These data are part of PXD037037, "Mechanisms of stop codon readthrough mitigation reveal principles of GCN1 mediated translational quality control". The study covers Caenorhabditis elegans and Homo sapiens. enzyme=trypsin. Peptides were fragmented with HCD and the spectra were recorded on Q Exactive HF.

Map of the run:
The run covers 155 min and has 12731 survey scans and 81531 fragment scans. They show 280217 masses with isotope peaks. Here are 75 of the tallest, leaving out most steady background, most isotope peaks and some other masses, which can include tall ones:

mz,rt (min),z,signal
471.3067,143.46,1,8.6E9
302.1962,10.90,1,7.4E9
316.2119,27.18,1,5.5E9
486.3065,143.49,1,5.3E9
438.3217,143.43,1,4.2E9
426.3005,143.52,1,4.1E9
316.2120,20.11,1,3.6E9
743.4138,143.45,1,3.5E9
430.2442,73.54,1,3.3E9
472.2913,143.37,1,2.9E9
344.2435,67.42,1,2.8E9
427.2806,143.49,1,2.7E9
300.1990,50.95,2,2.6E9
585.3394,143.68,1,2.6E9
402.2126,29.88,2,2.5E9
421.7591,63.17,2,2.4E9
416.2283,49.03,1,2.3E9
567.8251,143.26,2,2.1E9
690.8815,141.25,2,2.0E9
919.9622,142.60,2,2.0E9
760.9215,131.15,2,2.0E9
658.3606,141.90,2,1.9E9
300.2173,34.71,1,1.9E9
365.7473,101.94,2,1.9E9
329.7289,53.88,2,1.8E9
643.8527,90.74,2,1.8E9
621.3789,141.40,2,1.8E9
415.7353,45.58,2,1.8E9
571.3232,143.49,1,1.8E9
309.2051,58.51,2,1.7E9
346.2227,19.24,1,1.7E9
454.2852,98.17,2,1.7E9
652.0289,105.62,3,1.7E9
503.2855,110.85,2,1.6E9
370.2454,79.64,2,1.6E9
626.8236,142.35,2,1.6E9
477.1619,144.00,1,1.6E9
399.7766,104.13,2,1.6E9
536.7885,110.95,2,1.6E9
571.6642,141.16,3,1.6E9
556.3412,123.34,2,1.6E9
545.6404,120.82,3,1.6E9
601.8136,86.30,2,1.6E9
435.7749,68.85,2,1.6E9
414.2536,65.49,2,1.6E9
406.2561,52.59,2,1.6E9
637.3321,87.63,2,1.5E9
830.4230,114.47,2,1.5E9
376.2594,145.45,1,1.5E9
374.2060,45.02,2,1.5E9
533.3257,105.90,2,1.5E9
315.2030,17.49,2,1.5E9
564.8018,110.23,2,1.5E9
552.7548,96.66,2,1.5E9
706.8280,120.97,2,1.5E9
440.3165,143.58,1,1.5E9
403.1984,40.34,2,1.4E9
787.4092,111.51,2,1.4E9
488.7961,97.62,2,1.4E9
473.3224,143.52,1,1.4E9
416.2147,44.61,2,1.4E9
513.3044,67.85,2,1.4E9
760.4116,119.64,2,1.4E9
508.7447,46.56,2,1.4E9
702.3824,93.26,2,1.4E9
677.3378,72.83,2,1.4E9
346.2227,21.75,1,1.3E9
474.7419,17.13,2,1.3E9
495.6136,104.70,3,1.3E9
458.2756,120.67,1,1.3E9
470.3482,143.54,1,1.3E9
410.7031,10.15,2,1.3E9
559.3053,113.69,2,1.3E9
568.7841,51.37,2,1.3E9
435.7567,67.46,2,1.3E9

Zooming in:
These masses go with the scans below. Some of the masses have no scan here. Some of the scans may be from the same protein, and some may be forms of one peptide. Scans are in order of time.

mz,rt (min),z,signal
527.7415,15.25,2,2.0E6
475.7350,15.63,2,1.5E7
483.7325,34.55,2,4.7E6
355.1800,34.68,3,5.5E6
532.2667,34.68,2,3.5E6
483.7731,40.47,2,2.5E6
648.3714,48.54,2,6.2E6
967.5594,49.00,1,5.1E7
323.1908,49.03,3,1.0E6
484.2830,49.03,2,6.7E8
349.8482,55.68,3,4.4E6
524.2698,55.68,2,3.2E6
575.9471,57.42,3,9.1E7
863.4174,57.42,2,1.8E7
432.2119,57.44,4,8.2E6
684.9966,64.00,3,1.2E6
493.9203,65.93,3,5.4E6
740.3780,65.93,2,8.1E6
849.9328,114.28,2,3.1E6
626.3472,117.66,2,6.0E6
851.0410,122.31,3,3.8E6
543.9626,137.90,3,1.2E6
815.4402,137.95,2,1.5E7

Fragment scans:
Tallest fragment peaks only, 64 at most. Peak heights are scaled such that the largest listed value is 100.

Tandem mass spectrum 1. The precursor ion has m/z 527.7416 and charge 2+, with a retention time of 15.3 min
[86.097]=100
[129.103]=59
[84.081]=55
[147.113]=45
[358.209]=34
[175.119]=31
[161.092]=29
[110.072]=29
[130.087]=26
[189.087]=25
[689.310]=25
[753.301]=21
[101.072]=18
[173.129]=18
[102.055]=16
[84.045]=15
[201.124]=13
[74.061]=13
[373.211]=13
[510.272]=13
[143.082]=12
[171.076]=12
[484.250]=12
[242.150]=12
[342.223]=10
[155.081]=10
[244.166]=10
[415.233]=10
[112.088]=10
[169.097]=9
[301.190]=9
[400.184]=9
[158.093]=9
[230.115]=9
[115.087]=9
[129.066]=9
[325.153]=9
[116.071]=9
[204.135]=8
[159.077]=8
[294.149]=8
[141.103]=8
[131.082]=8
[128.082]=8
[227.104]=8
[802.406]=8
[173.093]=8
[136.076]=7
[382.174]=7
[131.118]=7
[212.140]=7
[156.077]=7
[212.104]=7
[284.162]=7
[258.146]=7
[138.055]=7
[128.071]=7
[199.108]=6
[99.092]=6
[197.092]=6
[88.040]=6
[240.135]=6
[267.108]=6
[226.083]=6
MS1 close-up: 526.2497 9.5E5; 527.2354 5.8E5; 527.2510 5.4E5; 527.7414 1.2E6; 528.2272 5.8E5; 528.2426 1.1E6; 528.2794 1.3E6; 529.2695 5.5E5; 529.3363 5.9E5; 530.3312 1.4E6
Matched peaks:
- a1, 74.06
- imm E-H2O, 84.05
- imm K-NH3, 84.08
- imm L/I, 86.10
- imm D, 88.04
- imm Q, 101.07
- imm E, 102.06
- y1-H2O, 129.10
- y1-NH3, 130.09
- y1, 147.11
- a2, 161.09
- b2-H2O, 171.08
- b2, 189.09
- b3-H2O, 284.16
- y2, 294.15
- y3-CH4SO, 358.21
- y6-CH4SO, 689.31
- y6, 753.30
ID: TSISEDQM[Oxidation]K (prob. 0.99)
Source protein: Tudor domain-containing protein (ekl-1, Q19731)

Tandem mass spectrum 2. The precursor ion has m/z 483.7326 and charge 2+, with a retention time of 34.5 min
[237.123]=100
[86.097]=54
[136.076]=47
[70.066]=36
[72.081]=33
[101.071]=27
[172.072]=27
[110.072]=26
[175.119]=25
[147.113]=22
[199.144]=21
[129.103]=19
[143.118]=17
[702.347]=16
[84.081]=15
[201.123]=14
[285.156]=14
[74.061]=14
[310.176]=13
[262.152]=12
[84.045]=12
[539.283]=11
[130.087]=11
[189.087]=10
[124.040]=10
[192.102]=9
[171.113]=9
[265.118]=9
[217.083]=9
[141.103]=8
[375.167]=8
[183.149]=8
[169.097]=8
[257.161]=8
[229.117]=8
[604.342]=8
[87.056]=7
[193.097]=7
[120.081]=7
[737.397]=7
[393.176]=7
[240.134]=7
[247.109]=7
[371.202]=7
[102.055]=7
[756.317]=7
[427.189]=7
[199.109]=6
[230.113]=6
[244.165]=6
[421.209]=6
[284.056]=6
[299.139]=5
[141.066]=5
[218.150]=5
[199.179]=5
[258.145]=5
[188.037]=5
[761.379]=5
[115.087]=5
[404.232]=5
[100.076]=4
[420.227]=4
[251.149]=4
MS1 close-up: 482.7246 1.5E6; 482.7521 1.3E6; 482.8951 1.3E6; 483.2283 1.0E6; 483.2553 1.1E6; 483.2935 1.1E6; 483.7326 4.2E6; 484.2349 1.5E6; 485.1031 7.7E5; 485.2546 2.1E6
Matched peaks:
- a1, 74.06
- imm Q-NH3, 84.05
- imm K-NH3, 84.08
- imm Q, 101.07
- y1-H2O, 129.10
- y1-NH3, 130.09
- imm Y, 136.08
- y1, 147.11
- a2, 237.12
- b2-H2O, 247.11
- b2, 265.12
- y2, 310.18
- internal YTQ-H2O, 375.17
- internal YTQ, 393.18
- y3-H2O, 420.23
- y3-NH3, 421.21
- y4, 539.28
- y5, 702.35
ID: TYYTQYK (prob. 0.65)
Source protein: Large ribosomal subunit protein eL21 (rpl-21, P34334), if the peptide is right

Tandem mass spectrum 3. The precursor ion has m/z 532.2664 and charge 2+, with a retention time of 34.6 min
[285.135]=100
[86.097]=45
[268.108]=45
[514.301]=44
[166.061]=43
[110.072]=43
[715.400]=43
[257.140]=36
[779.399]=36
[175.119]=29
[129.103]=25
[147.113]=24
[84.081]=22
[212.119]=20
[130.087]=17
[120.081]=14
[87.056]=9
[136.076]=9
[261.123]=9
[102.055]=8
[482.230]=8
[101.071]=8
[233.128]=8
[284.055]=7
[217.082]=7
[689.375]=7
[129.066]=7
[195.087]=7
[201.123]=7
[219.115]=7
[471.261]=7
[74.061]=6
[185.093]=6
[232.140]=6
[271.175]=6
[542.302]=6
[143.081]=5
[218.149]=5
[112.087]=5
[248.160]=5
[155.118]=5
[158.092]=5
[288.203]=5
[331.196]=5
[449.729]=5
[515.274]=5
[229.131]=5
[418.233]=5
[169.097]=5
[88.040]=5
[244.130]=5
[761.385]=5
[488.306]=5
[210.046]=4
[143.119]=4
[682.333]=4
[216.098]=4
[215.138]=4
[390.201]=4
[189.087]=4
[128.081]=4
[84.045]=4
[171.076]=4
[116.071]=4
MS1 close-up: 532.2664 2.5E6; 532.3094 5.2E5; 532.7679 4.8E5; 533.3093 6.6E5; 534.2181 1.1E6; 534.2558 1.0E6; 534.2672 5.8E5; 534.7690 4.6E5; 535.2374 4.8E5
Matched peaks:
- imm T, 74.06
- imm K-NH3, 84.08
- imm L/I, 86.10
- imm H, 110.07
- imm F, 120.08
- y1-H2O, 129.10
- y1-NH3, 130.09
- y1, 147.11
- internal PS, 185.09
- internal SL, 201.12
- y2, 248.16
- a2, 257.14
- b2, 285.14
- y3-CH4SO, 331.20
- y7^2, 390.20
- y4-CH4SO, 418.23
- y8-H2O^2, 449.73
- y4, 482.23
- y6, 682.33
- y7-CH4SO, 715.40
- y7-H2O, 761.39
- y7, 779.40
ID: FHPSLSM[Oxidation]TK (prob. 0.99)
Source protein: 26S rRNA (cytosine-C(5))-methyltransferase nsun-1 (nsun-1, Q9TYV5)

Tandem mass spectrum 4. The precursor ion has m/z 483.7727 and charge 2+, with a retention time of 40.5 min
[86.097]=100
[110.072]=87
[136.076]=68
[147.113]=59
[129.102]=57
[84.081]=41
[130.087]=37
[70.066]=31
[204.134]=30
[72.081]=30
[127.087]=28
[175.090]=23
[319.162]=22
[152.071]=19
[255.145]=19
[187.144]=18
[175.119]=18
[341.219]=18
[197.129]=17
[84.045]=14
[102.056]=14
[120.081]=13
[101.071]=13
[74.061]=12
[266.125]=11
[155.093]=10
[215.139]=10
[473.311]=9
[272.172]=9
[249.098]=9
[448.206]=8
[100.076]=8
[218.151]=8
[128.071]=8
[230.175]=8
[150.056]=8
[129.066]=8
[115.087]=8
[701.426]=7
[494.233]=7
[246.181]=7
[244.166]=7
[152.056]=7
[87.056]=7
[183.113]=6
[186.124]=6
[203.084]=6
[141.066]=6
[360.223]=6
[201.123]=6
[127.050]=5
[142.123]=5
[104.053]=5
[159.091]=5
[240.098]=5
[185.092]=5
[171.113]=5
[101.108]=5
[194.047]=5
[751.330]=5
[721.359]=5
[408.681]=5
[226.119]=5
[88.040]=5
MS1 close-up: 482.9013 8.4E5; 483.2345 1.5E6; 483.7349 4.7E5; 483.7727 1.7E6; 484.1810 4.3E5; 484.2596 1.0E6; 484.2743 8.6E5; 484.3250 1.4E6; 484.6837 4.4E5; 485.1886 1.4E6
Matched peaks:
- imm V, 72.08
- imm Q-NH3, 84.05
- imm K-NH3, 84.08
- imm L/I, 86.10
- imm D, 88.04
- imm Q, 101.07
- imm K, 101.11
- imm H, 110.07
- y1-H2O, 129.10
- y1-NH3, 130.09
- y1, 147.11
- y2, 246.18
- b2-NH3, 249.10
- b2, 266.13
- y4, 360.22
- y5, 473.31
- b4, 494.23
- y7, 701.43
- b7, 721.36
ID: HQIDIGGVK (prob. 0.99)
Source protein: BPTI/Kunitz inhibitor domain-containing protein (CELE_K11D12.7, O44622)

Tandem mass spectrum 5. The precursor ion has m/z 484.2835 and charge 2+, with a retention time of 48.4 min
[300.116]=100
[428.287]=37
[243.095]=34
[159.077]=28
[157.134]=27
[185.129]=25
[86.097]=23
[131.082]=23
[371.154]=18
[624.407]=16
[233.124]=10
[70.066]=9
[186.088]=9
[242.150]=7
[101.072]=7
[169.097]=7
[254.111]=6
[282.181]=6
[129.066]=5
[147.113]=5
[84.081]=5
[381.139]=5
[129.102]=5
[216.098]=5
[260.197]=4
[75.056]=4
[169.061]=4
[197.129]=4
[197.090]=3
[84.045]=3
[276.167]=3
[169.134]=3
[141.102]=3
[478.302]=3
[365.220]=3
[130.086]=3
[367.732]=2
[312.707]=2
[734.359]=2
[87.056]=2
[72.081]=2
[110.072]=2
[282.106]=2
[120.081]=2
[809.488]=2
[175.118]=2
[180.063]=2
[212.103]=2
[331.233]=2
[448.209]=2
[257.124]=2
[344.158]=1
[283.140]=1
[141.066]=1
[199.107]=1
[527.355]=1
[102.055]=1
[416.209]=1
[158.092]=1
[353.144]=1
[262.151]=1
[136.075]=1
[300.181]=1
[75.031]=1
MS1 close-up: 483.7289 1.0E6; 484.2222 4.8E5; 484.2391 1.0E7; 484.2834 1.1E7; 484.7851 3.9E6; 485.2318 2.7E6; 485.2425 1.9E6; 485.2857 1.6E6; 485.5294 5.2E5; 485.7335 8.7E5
Matched peaks:
- imm P, 70.07
- imm V, 72.08
- imm Q-NH3, 84.05
- imm K-NH3, 84.08
- imm L/I, 86.10
- imm Q, 101.07
- y1-H2O, 129.10
- y1-NH3, 130.09
- a2, 131.08
- b2-H2O, 141.07
- y1, 147.11
- b2, 159.08
- b3, 216.10
- internal AGQ, 257.12
- y2, 260.20
- internal PAL, 282.18
- internal GQP, 283.14
- y6^2, 312.71
- y3, 331.23
- b4, 344.16
- internal PVPA, 365.22
- y4, 428.29
- internal PVPAL, 478.30
- y5, 527.36
- y6, 624.41
- y8, 809.49
ID: SAGQPVPALK (prob. 0.99)
Source protein: Large ribosomal subunit protein eL21 (rpl-21, P34334)

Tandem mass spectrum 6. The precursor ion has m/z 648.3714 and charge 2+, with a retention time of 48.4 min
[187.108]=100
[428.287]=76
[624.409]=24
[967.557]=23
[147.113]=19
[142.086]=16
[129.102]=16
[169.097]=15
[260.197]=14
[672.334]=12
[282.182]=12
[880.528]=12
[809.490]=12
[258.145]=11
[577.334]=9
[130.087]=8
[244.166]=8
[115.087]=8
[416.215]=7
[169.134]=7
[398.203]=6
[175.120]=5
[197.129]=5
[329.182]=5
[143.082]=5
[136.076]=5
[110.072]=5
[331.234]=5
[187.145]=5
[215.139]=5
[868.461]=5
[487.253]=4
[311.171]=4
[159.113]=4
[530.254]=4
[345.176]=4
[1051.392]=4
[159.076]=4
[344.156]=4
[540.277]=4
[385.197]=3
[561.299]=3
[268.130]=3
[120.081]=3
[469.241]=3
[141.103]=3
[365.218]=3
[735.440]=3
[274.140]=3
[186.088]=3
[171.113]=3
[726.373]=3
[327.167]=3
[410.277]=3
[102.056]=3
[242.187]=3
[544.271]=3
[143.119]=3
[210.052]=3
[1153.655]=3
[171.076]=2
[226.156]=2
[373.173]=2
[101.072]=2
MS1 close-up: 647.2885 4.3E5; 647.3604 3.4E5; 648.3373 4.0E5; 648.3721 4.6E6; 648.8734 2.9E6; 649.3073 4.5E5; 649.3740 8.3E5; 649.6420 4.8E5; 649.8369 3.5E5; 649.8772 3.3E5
Against scan 5, the neutral mass is about 328.18 Da heavier. Shared peaks include scan 5's y1, y2, y3, y4, y6 and y8. Moved by the same mass: scan 5's b2 to 487.25 (b5 here), b3 to 544.27 (b6 here), b4 to 672.33 (b7 here).
Matched peaks:
- imm Q, 101.07
- a2, 115.09
- y1-H2O, 129.10
- y1-NH3, 130.09
- internal PA-CO, 141.10
- b2, 143.08
- y1, 147.11
- internal SA, 159.08
- internal PA, 169.10
- internal PV-CO, 169.13
- internal GQ, 186.09
- internal PV, 197.13
- y2-H2O, 242.19
- internal AK[Carboxymethyl], 258.15
- y2, 260.20
- internal K[Carboxymethyl]S, 274.14
- internal PAL, 282.18
- b3-H2O, 311.17
- internal AK[Carboxymethyl]S-H2O, 327.17
- b3, 329.18
- y3, 331.23
- internal SAGQ, 344.16
- internal AK[Carboxymethyl]S, 345.18
- internal PVPA, 365.22
- b8^2, 385.20
- b4-H2O, 398.20
- y4-H2O, 410.28
- b4, 416.22
- y4, 428.29
- b5-H2O, 469.24
- b5, 487.25
- b6, 544.27
- y11^2, 577.33
- y6, 624.41
- b7, 672.33
- y7-NH3, 735.44
- y8, 809.49
- b9, 868.46
- y9, 880.53
- y10, 967.56
- y11, 1153.66
ID: AAK[Carboxymethyl]SAGQPVPALK (prob. 0.75)
Source protein: Large ribosomal subunit protein eL21 (rpl-21, P34334), if the peptide is right

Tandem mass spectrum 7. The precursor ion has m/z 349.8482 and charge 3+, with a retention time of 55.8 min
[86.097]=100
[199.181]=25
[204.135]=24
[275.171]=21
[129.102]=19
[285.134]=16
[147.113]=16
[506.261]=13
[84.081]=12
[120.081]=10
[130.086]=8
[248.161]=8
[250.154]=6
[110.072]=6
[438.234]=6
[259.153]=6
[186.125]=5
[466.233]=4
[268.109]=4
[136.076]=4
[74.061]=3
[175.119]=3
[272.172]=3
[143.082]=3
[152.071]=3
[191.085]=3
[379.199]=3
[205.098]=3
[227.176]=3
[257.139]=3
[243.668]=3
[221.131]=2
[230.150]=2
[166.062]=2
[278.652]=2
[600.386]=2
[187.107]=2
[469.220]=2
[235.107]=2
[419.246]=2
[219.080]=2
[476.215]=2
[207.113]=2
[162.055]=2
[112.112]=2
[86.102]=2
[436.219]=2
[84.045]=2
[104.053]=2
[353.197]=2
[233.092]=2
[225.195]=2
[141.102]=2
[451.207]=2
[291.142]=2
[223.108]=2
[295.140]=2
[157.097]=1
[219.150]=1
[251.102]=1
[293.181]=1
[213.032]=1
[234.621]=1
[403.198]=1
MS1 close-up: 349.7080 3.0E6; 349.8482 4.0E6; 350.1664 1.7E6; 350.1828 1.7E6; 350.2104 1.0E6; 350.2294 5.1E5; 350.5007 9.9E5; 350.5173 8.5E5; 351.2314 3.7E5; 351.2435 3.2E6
Relative to scan 3, the neutral mass is about 16.00 Da lighter. The peaks in common include that scan's b2, y1 and y2. Shifted by that mass: scan 3's y4 to 466.23.
Matched peaks:
- y1^2, 74.06
- imm K-NH3, 84.08
- imm L/I, 86.10
- imm M, 104.05
- imm H, 110.07
- imm F, 120.08
- y1-H2O, 129.10
- y1-NH3, 130.09
- y1, 147.11
- internal SM-CO, 191.09
- internal SM, 219.08
- y2-H2O, 230.15
- y2, 248.16
- a2, 257.14
- b2, 285.13
- y3, 379.20
- y4, 466.23
- b4, 469.22
ID: FHPSLSMTK (prob. 0.99)
Source protein: 26S rRNA (cytosine-C(5))-methyltransferase nsun-1 (nsun-1, Q9TYV5)

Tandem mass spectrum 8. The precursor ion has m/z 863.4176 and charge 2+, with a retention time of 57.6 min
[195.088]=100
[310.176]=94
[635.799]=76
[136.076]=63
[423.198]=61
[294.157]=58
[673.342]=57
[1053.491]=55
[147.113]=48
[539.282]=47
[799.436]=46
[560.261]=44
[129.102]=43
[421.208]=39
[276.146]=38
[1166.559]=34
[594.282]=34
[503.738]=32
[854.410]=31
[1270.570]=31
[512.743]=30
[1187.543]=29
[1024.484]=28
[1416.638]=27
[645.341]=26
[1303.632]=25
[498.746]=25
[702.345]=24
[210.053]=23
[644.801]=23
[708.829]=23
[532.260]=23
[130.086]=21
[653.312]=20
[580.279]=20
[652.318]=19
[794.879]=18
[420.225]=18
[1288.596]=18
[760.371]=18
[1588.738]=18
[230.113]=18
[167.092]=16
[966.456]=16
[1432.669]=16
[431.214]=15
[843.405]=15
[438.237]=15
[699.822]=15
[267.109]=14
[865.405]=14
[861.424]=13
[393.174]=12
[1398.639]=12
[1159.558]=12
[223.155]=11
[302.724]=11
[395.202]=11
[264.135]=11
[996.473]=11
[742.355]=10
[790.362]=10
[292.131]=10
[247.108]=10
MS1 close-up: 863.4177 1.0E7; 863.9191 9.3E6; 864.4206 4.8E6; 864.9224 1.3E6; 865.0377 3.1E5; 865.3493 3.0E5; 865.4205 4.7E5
Matched peaks:
- y1-H2O, 129.10
- y1-NH3, 130.09
- imm Y, 136.08
- y1, 147.11
- a2, 167.09
- b2, 195.09
- internal TQ, 230.11
- internal QY-CO, 264.14
- internal EH, 267.11
- b3-H2O, 276.15
- internal QY, 292.13
- b3, 294.16
- y2, 310.18
- internal YTQ, 393.17
- a4, 395.20
- y3-H2O, 420.23
- y3-NH3, 421.21
- b4, 423.20
- b8^2, 431.21
- y3, 438.24
- b9-H2O^2, 503.74
- b9^2, 512.74
- a5, 532.26
- y4, 539.28
- b5, 560.26
- b10^2, 594.28
- b11-H2O^2, 635.80
- b11^2, 644.80
- a6, 645.34
- y10^2, 652.32
- b6, 673.34
- b12-H2O^2, 699.82
- y5, 702.35
- b12^2, 708.83
- b7-H2O, 742.36
- b7, 760.37
- b13^2, 790.36
- y13^2, 794.88
- b8-H2O, 843.41
- prec-H2O^2, 854.41
- b8, 861.42
- y6, 865.41
- y7, 966.46
- b9, 1024.48
- y8, 1053.49
- a10, 1159.56
- y9, 1166.56
- b10, 1187.54
- b11-H2O, 1270.57
- b11, 1288.60
- y10, 1303.63
- b12-H2O, 1398.64
- b12, 1416.64
- y11, 1432.67
- y13, 1588.74
ID: HGVEHLSTYYTQYK (prob. 0.99)
Source protein: Large ribosomal subunit protein eL21 (rpl-21, P34334)

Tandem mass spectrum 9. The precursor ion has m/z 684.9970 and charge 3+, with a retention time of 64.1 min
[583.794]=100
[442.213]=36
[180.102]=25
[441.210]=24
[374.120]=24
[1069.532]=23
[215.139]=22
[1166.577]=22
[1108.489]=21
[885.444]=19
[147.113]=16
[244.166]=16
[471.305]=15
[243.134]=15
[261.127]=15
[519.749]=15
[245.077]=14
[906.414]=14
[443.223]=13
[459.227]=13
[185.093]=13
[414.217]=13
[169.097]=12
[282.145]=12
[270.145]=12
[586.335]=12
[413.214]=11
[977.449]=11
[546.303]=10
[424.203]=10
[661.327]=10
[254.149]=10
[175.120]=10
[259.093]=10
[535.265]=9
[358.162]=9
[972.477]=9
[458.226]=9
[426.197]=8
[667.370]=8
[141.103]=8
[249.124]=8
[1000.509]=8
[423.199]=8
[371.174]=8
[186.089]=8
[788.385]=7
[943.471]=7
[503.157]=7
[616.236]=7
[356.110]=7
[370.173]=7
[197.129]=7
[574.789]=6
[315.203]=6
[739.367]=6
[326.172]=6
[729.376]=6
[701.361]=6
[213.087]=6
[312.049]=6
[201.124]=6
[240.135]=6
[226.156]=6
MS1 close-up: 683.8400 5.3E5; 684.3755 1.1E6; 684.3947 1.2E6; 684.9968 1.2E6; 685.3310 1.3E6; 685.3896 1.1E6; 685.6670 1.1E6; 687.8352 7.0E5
Matched peaks:
- y1, 147.11
- a2, 215.14
- b2, 243.13
- internal PPS, 282.15
- internal EDE-H2O, 356.11
- b3, 358.16
- internal EDE, 374.12
- y8^2, 443.22
- y4, 471.31
- y10^2, 535.27
- y11-H2O^2, 574.79
- y11^2, 583.79
- y5, 586.34
- b5, 616.24
- y6, 701.36
- y7, 788.39
- y8, 885.44
- y9, 972.48
- y10, 1069.53
- y11, 1166.58
ID: IEDEEISAPPSPSDDAPRK (prob. 0.95)
Source protein: Translocation protein SEC62 (sec-62, Q18093)

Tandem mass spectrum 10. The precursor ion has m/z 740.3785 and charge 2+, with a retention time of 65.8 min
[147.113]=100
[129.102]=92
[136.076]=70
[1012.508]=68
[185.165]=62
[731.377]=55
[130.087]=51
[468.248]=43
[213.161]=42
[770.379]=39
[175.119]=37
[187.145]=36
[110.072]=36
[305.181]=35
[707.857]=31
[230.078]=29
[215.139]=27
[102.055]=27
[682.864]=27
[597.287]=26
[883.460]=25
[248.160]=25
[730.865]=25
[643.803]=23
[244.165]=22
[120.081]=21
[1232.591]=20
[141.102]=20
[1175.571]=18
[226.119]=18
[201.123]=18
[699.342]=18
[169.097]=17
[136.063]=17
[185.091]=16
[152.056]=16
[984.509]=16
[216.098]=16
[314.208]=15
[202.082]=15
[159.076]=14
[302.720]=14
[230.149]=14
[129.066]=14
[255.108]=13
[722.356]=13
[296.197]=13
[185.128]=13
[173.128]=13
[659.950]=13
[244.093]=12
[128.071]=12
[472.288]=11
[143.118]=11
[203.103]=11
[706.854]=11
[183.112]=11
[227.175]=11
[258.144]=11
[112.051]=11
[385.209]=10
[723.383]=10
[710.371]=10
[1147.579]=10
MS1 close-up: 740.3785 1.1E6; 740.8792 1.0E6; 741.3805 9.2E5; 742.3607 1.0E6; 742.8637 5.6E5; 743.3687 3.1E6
Matched peaks:
- imm E, 102.06
- y1-H2O, 129.10
- y1-NH3, 130.09
- imm Y, 136.08
- y1, 147.11
- internal GT, 159.08
- internal LA, 185.13
- y2-H2O, 230.15
- y2, 248.16
- b2-NH3, 255.11
- y3, 305.18
- y4, 468.25
- y5, 597.29
- y12^2, 682.86
- b6, 699.34
- y6, 710.37
- prec-H2O^2, 731.38
- b7, 770.38
- b8, 883.46
- a9, 984.51
- b9, 1012.51
- a10, 1147.58
- b10, 1175.57
- b11, 1232.59
ID: DRGEQLAIEYGTK (prob. 0.99)
Source protein: Rab8 (rab-8, G5EFC1)

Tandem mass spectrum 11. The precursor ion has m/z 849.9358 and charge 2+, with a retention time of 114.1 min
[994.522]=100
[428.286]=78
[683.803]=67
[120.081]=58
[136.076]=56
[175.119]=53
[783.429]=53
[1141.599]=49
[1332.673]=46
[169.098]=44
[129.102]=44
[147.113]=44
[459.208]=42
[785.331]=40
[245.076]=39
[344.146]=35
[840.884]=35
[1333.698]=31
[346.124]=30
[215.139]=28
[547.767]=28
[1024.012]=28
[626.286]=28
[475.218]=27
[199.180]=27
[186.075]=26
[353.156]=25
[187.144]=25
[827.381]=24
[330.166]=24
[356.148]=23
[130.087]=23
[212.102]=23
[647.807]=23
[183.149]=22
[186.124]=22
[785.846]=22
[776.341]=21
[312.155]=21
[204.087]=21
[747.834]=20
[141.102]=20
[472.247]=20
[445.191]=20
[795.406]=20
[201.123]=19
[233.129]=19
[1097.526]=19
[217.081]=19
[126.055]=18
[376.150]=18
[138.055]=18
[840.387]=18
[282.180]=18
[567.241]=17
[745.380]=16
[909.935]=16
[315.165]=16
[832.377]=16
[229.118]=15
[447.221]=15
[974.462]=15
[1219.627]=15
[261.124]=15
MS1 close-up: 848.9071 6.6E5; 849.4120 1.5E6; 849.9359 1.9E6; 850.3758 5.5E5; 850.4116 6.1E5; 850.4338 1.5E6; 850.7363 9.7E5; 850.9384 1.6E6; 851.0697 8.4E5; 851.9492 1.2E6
Matched peaks:
- imm F, 120.08
- y1-H2O, 129.10
- y1-NH3, 130.09
- y1, 147.11
- a2, 187.14
- y2-NH3, 201.12
- b2, 215.14
- internal PIA, 282.18
- b3-H2O, 312.16
- b3, 330.17
- internal DEV, 344.15
- internal TDE, 346.12
- internal PEE, 356.15
- y4, 428.29
- internal TDEV, 445.19
- b4, 459.21
- internal PNPEE, 567.24
- y7, 783.43
- y9, 994.52
- y10, 1141.60
ID: LTDEVFPNPEEPIAK (prob. 0.99)
Source protein: Tudor domain-containing protein (ekl-1, Q19731)

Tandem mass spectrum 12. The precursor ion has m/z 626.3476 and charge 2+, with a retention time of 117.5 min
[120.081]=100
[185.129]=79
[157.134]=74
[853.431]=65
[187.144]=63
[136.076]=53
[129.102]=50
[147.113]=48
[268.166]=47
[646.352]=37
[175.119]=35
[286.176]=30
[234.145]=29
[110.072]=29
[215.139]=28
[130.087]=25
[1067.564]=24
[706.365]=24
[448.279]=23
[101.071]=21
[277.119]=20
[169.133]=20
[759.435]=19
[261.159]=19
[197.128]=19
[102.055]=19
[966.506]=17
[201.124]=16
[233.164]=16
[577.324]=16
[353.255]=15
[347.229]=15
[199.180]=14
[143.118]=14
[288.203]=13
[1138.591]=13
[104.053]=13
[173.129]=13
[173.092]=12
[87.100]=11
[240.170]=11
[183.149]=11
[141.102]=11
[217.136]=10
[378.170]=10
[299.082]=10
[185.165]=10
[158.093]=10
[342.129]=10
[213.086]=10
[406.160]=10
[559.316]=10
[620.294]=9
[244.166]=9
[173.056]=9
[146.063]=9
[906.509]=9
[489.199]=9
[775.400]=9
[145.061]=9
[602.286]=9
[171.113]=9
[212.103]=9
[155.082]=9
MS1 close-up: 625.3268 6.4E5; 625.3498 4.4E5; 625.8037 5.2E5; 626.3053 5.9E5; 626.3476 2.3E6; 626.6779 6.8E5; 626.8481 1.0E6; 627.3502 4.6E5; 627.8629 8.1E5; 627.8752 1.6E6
Matched peaks:
- imm E, 102.06
- imm F, 120.08
- y1-H2O, 129.10
- y1-NH3, 130.09
- y1, 147.11
- internal AT-H2O, 155.08
- a2, 157.13
- internal AT, 173.09
- internal LS-CO, 173.13
- b2, 185.13
- internal TL-CO, 187.14
- internal TL-H2O, 197.13
- internal LS, 201.12
- internal TL, 215.14
- internal LF-CO, 233.16
- y2, 234.15
- internal LF, 261.16
- b3-H2O, 268.17
- internal FE, 277.12
- b3, 286.18
- y3, 347.23
- internal FEE, 406.16
- y4, 448.28
- y5, 577.32
- y6, 706.37
- y7, 853.43
- y9, 1067.56
- y10, 1138.59
ID: IATLFEETLSK (prob. 0.99)
Source protein: protein-histidine N-methyltransferase (set-27, Q9BL48)

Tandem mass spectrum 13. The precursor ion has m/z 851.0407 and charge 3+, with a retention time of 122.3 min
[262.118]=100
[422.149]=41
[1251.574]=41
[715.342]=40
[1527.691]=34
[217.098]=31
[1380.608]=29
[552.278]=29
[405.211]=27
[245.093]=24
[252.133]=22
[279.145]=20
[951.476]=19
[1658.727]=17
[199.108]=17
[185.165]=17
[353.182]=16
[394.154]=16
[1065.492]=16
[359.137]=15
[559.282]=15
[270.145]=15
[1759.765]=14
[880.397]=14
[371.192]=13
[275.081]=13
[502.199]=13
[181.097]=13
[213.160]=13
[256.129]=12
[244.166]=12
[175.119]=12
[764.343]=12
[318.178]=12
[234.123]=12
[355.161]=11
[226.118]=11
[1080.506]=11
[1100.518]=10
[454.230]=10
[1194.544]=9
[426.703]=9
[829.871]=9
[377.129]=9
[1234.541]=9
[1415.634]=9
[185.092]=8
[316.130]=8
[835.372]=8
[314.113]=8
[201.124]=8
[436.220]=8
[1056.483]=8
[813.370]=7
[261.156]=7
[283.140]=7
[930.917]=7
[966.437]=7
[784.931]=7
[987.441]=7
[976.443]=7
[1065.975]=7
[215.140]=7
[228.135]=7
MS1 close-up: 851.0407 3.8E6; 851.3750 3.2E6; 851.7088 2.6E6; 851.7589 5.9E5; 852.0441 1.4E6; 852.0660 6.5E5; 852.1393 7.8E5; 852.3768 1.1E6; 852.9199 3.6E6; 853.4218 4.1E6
Matched peaks:
- internal PT-H2O, 181.10
- internal PT, 199.11
- a2, 234.12
- b2-NH3, 245.09
- internal PTA-H2O, 252.13
- y2, 261.16
- b2, 262.12
- internal PTA, 270.15
- internal NC[Carbamidomethyl], 275.08
- y3, 318.18
- internal C[Carbamidomethyl]PT, 359.14
- internal PTAT, 371.19
- a3, 394.15
- y4, 405.21
- b3, 422.15
- y7^2, 426.70
- y5, 552.28
- y6, 715.34
- y13^2, 764.34
- y14^2, 829.87
- y7-NH3, 835.37
- y15^2, 880.40
- y16^2, 930.92
- y8, 951.48
- y17^2, 966.44
- y19-H2O^2, 1056.48
- y19^2, 1065.49
- y9, 1080.51
- y10, 1194.54
- y11-NH3, 1234.54
- y11, 1251.57
- y12, 1380.61
- y13, 1527.69
- y14, 1658.73
- y15, 1759.77
ID: FNC[Carbamidomethyl]PTATTMFEGNEVHYFSGNK (prob. 0.99)
Source protein: Translocation protein SEC62 (sec-62, Q18093)

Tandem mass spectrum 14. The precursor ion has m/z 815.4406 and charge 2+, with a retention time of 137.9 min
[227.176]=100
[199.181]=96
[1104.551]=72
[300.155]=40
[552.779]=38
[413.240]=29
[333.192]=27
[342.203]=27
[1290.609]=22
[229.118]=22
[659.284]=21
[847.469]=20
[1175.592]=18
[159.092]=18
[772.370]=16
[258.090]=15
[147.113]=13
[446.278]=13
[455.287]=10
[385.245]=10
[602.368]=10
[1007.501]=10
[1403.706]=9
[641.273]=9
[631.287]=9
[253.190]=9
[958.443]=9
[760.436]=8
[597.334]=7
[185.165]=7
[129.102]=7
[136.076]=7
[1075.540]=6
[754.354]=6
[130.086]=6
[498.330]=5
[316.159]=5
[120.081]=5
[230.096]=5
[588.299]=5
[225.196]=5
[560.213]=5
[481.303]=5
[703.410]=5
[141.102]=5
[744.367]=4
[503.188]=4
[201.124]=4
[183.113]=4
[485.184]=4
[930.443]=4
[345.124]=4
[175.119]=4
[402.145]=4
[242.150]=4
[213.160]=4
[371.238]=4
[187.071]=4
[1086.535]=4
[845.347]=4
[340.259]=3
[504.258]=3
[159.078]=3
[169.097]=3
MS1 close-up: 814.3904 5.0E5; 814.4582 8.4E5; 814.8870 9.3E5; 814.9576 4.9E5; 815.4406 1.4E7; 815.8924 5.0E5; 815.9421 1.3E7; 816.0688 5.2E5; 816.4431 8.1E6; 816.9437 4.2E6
Matched peaks:
- y1-H2O, 129.10
- y1-NH3, 130.09
- internal AP-CO, 141.10
- y1, 147.11
- internal GT, 159.08
- imm W, 159.09
- internal AP, 169.10
- internal VI-CO, 185.17
- internal DA, 187.07
- a2, 199.18
- internal LD-CO, 201.12
- internal VI, 213.16
- b2, 227.18
- internal LD, 229.12
- internal PC[Carbamidomethyl]-CO, 230.10
- internal PC[Carbamidomethyl], 258.09
- internal LDA, 300.16
- y2, 333.19
- b3, 340.26
- internal LLD, 342.20
- internal PC[Carbamidomethyl]S, 345.12
- internal PC[Carbamidomethyl]SG, 402.15
- internal LLDA, 413.24
- y3, 446.28
- b4, 455.29
- y9^2, 504.26
- y10^2, 552.78
- internal PC[Carbamidomethyl]SGTG, 560.21
- y11^2, 588.30
- y5, 602.37
- y6, 703.41
- y7, 760.44
- y8, 847.47
- y9, 1007.50
- y10-H2O, 1086.54
- y10, 1104.55
- y11, 1175.59
- y12, 1290.61
- y13, 1403.71
ID: ILLDAPC[Carbamidomethyl]SGTGVIWK (prob. 0.99)
Source protein: 26S rRNA (cytosine-C(5))-methyltransferase nsun-1 (nsun-1, Q9TYV5)

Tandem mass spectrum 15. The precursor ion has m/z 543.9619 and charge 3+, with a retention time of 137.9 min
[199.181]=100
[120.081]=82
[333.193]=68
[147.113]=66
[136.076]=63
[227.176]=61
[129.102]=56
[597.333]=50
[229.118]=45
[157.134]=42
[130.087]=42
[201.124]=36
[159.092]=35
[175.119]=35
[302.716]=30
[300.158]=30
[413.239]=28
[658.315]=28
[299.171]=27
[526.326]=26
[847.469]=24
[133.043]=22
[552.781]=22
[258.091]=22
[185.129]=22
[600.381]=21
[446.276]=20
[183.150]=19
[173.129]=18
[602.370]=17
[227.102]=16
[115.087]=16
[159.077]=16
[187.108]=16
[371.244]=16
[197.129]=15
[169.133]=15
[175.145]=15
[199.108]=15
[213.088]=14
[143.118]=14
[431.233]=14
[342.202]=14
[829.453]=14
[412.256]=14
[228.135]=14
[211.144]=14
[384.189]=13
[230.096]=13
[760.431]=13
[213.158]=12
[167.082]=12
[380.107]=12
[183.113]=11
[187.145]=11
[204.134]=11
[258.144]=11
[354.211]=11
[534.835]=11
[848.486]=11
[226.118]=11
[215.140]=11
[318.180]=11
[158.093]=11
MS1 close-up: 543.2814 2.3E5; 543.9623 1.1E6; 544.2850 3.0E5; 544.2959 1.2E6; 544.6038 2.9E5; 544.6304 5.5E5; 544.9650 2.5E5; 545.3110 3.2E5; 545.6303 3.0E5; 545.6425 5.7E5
Same neutral mass as scan 14, in a different charge state and at about the same time. Recurring here: that scan's b2, y1, y2, y3, y5, y7, y8 and y10^2.
Matched peaks:
- y1-H2O, 129.10
- y1-NH3, 130.09
- imm C(cam), 133.04
- y1, 147.11
- imm W, 159.09
- a2, 199.18
- b2, 227.18
- internal TGV, 258.14
- internal LDA, 300.16
- y2, 333.19
- internal LLD, 342.20
- internal LLDA, 413.24
- y3, 446.28
- b5, 526.33
- y10^2, 552.78
- y5, 602.37
- y7, 760.43
- y8-H2O, 829.45
- y8, 847.47
ID: ILLDAPC[Carbamidomethyl]SGTGVIWK (prob. 0.99)
Source protein: 26S rRNA (cytosine-C(5))-methyltransferase nsun-1 (nsun-1, Q9TYV5)

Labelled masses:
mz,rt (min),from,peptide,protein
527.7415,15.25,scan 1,TSISEDQM[Oxidation]K,ekl-1
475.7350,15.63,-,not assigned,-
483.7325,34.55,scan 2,TYYTQYK (uncertain),"rpl-21, if the peptide is right"
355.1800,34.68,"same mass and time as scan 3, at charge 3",FHPSLSM[Oxidation]TK,nsun-1
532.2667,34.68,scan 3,FHPSLSM[Oxidation]TK,nsun-1
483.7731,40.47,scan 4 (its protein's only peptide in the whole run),HQIDIGGVK,BPTI/Kunitz inhibitor domain-containing protein (O44622) (rests on one peptide)
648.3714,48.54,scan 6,AAK[Carboxymethyl]SAGQPVPALK (uncertain),"rpl-21, if the peptide is right"
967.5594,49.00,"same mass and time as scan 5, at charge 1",SAGQPVPALK,rpl-21
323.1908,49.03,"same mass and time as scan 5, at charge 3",SAGQPVPALK,rpl-21
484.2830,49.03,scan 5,SAGQPVPALK,rpl-21
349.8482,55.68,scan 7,FHPSLSMTK,nsun-1
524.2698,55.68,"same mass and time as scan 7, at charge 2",FHPSLSMTK,nsun-1
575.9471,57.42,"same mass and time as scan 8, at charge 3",HGVEHLSTYYTQYK,rpl-21
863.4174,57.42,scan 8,HGVEHLSTYYTQYK,rpl-21
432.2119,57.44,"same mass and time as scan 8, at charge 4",HGVEHLSTYYTQYK,rpl-21
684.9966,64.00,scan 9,IEDEEISAPPSPSDDAPRK,sec-62
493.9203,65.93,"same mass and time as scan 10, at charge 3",DRGEQLAIEYGTK,rab-8
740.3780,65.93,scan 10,DRGEQLAIEYGTK,rab-8
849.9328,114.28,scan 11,LTDEVFPNPEEPIAK,ekl-1
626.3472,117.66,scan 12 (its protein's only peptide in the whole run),IATLFEETLSK,set-27 (rests on one peptide)
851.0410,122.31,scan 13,FNC[Carbamidomethyl]PTATTMFEGNEVHYFSGNK,sec-62
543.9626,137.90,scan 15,ILLDAPC[Carbamidomethyl]SGTGVIWK,nsun-1
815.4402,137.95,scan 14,ILLDAPC[Carbamidomethyl]SGTGVIWK,nsun-1

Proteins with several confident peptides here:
- Scans 1 and 11: 2 peptides of Tudor domain-containing protein (ekl-1, Q19731). These scans cover residues 8-22 and 289-297 of its 606 residues.
- Scans 3, 7, 14 and 15: 2 peptides of 26S rRNA (cytosine-C(5))-methyltransferase nsun-1 (nsun-1, Q9TYV5). These scans cover residues 379-393 and 481-489 of its 664 residues.
- Scans 5 and 8: 2 peptides of Large ribosomal subunit protein eL21 (rpl-21, P34334). These scans cover residues 22-35 and 121-130 of its 161 residues. Scans 2 and 6 may belong here too.
- Scans 9 and 13: 2 peptides of Translocation protein SEC62 (sec-62, Q18093). These scans cover residues 30-51 and 340-358 of its 364 residues.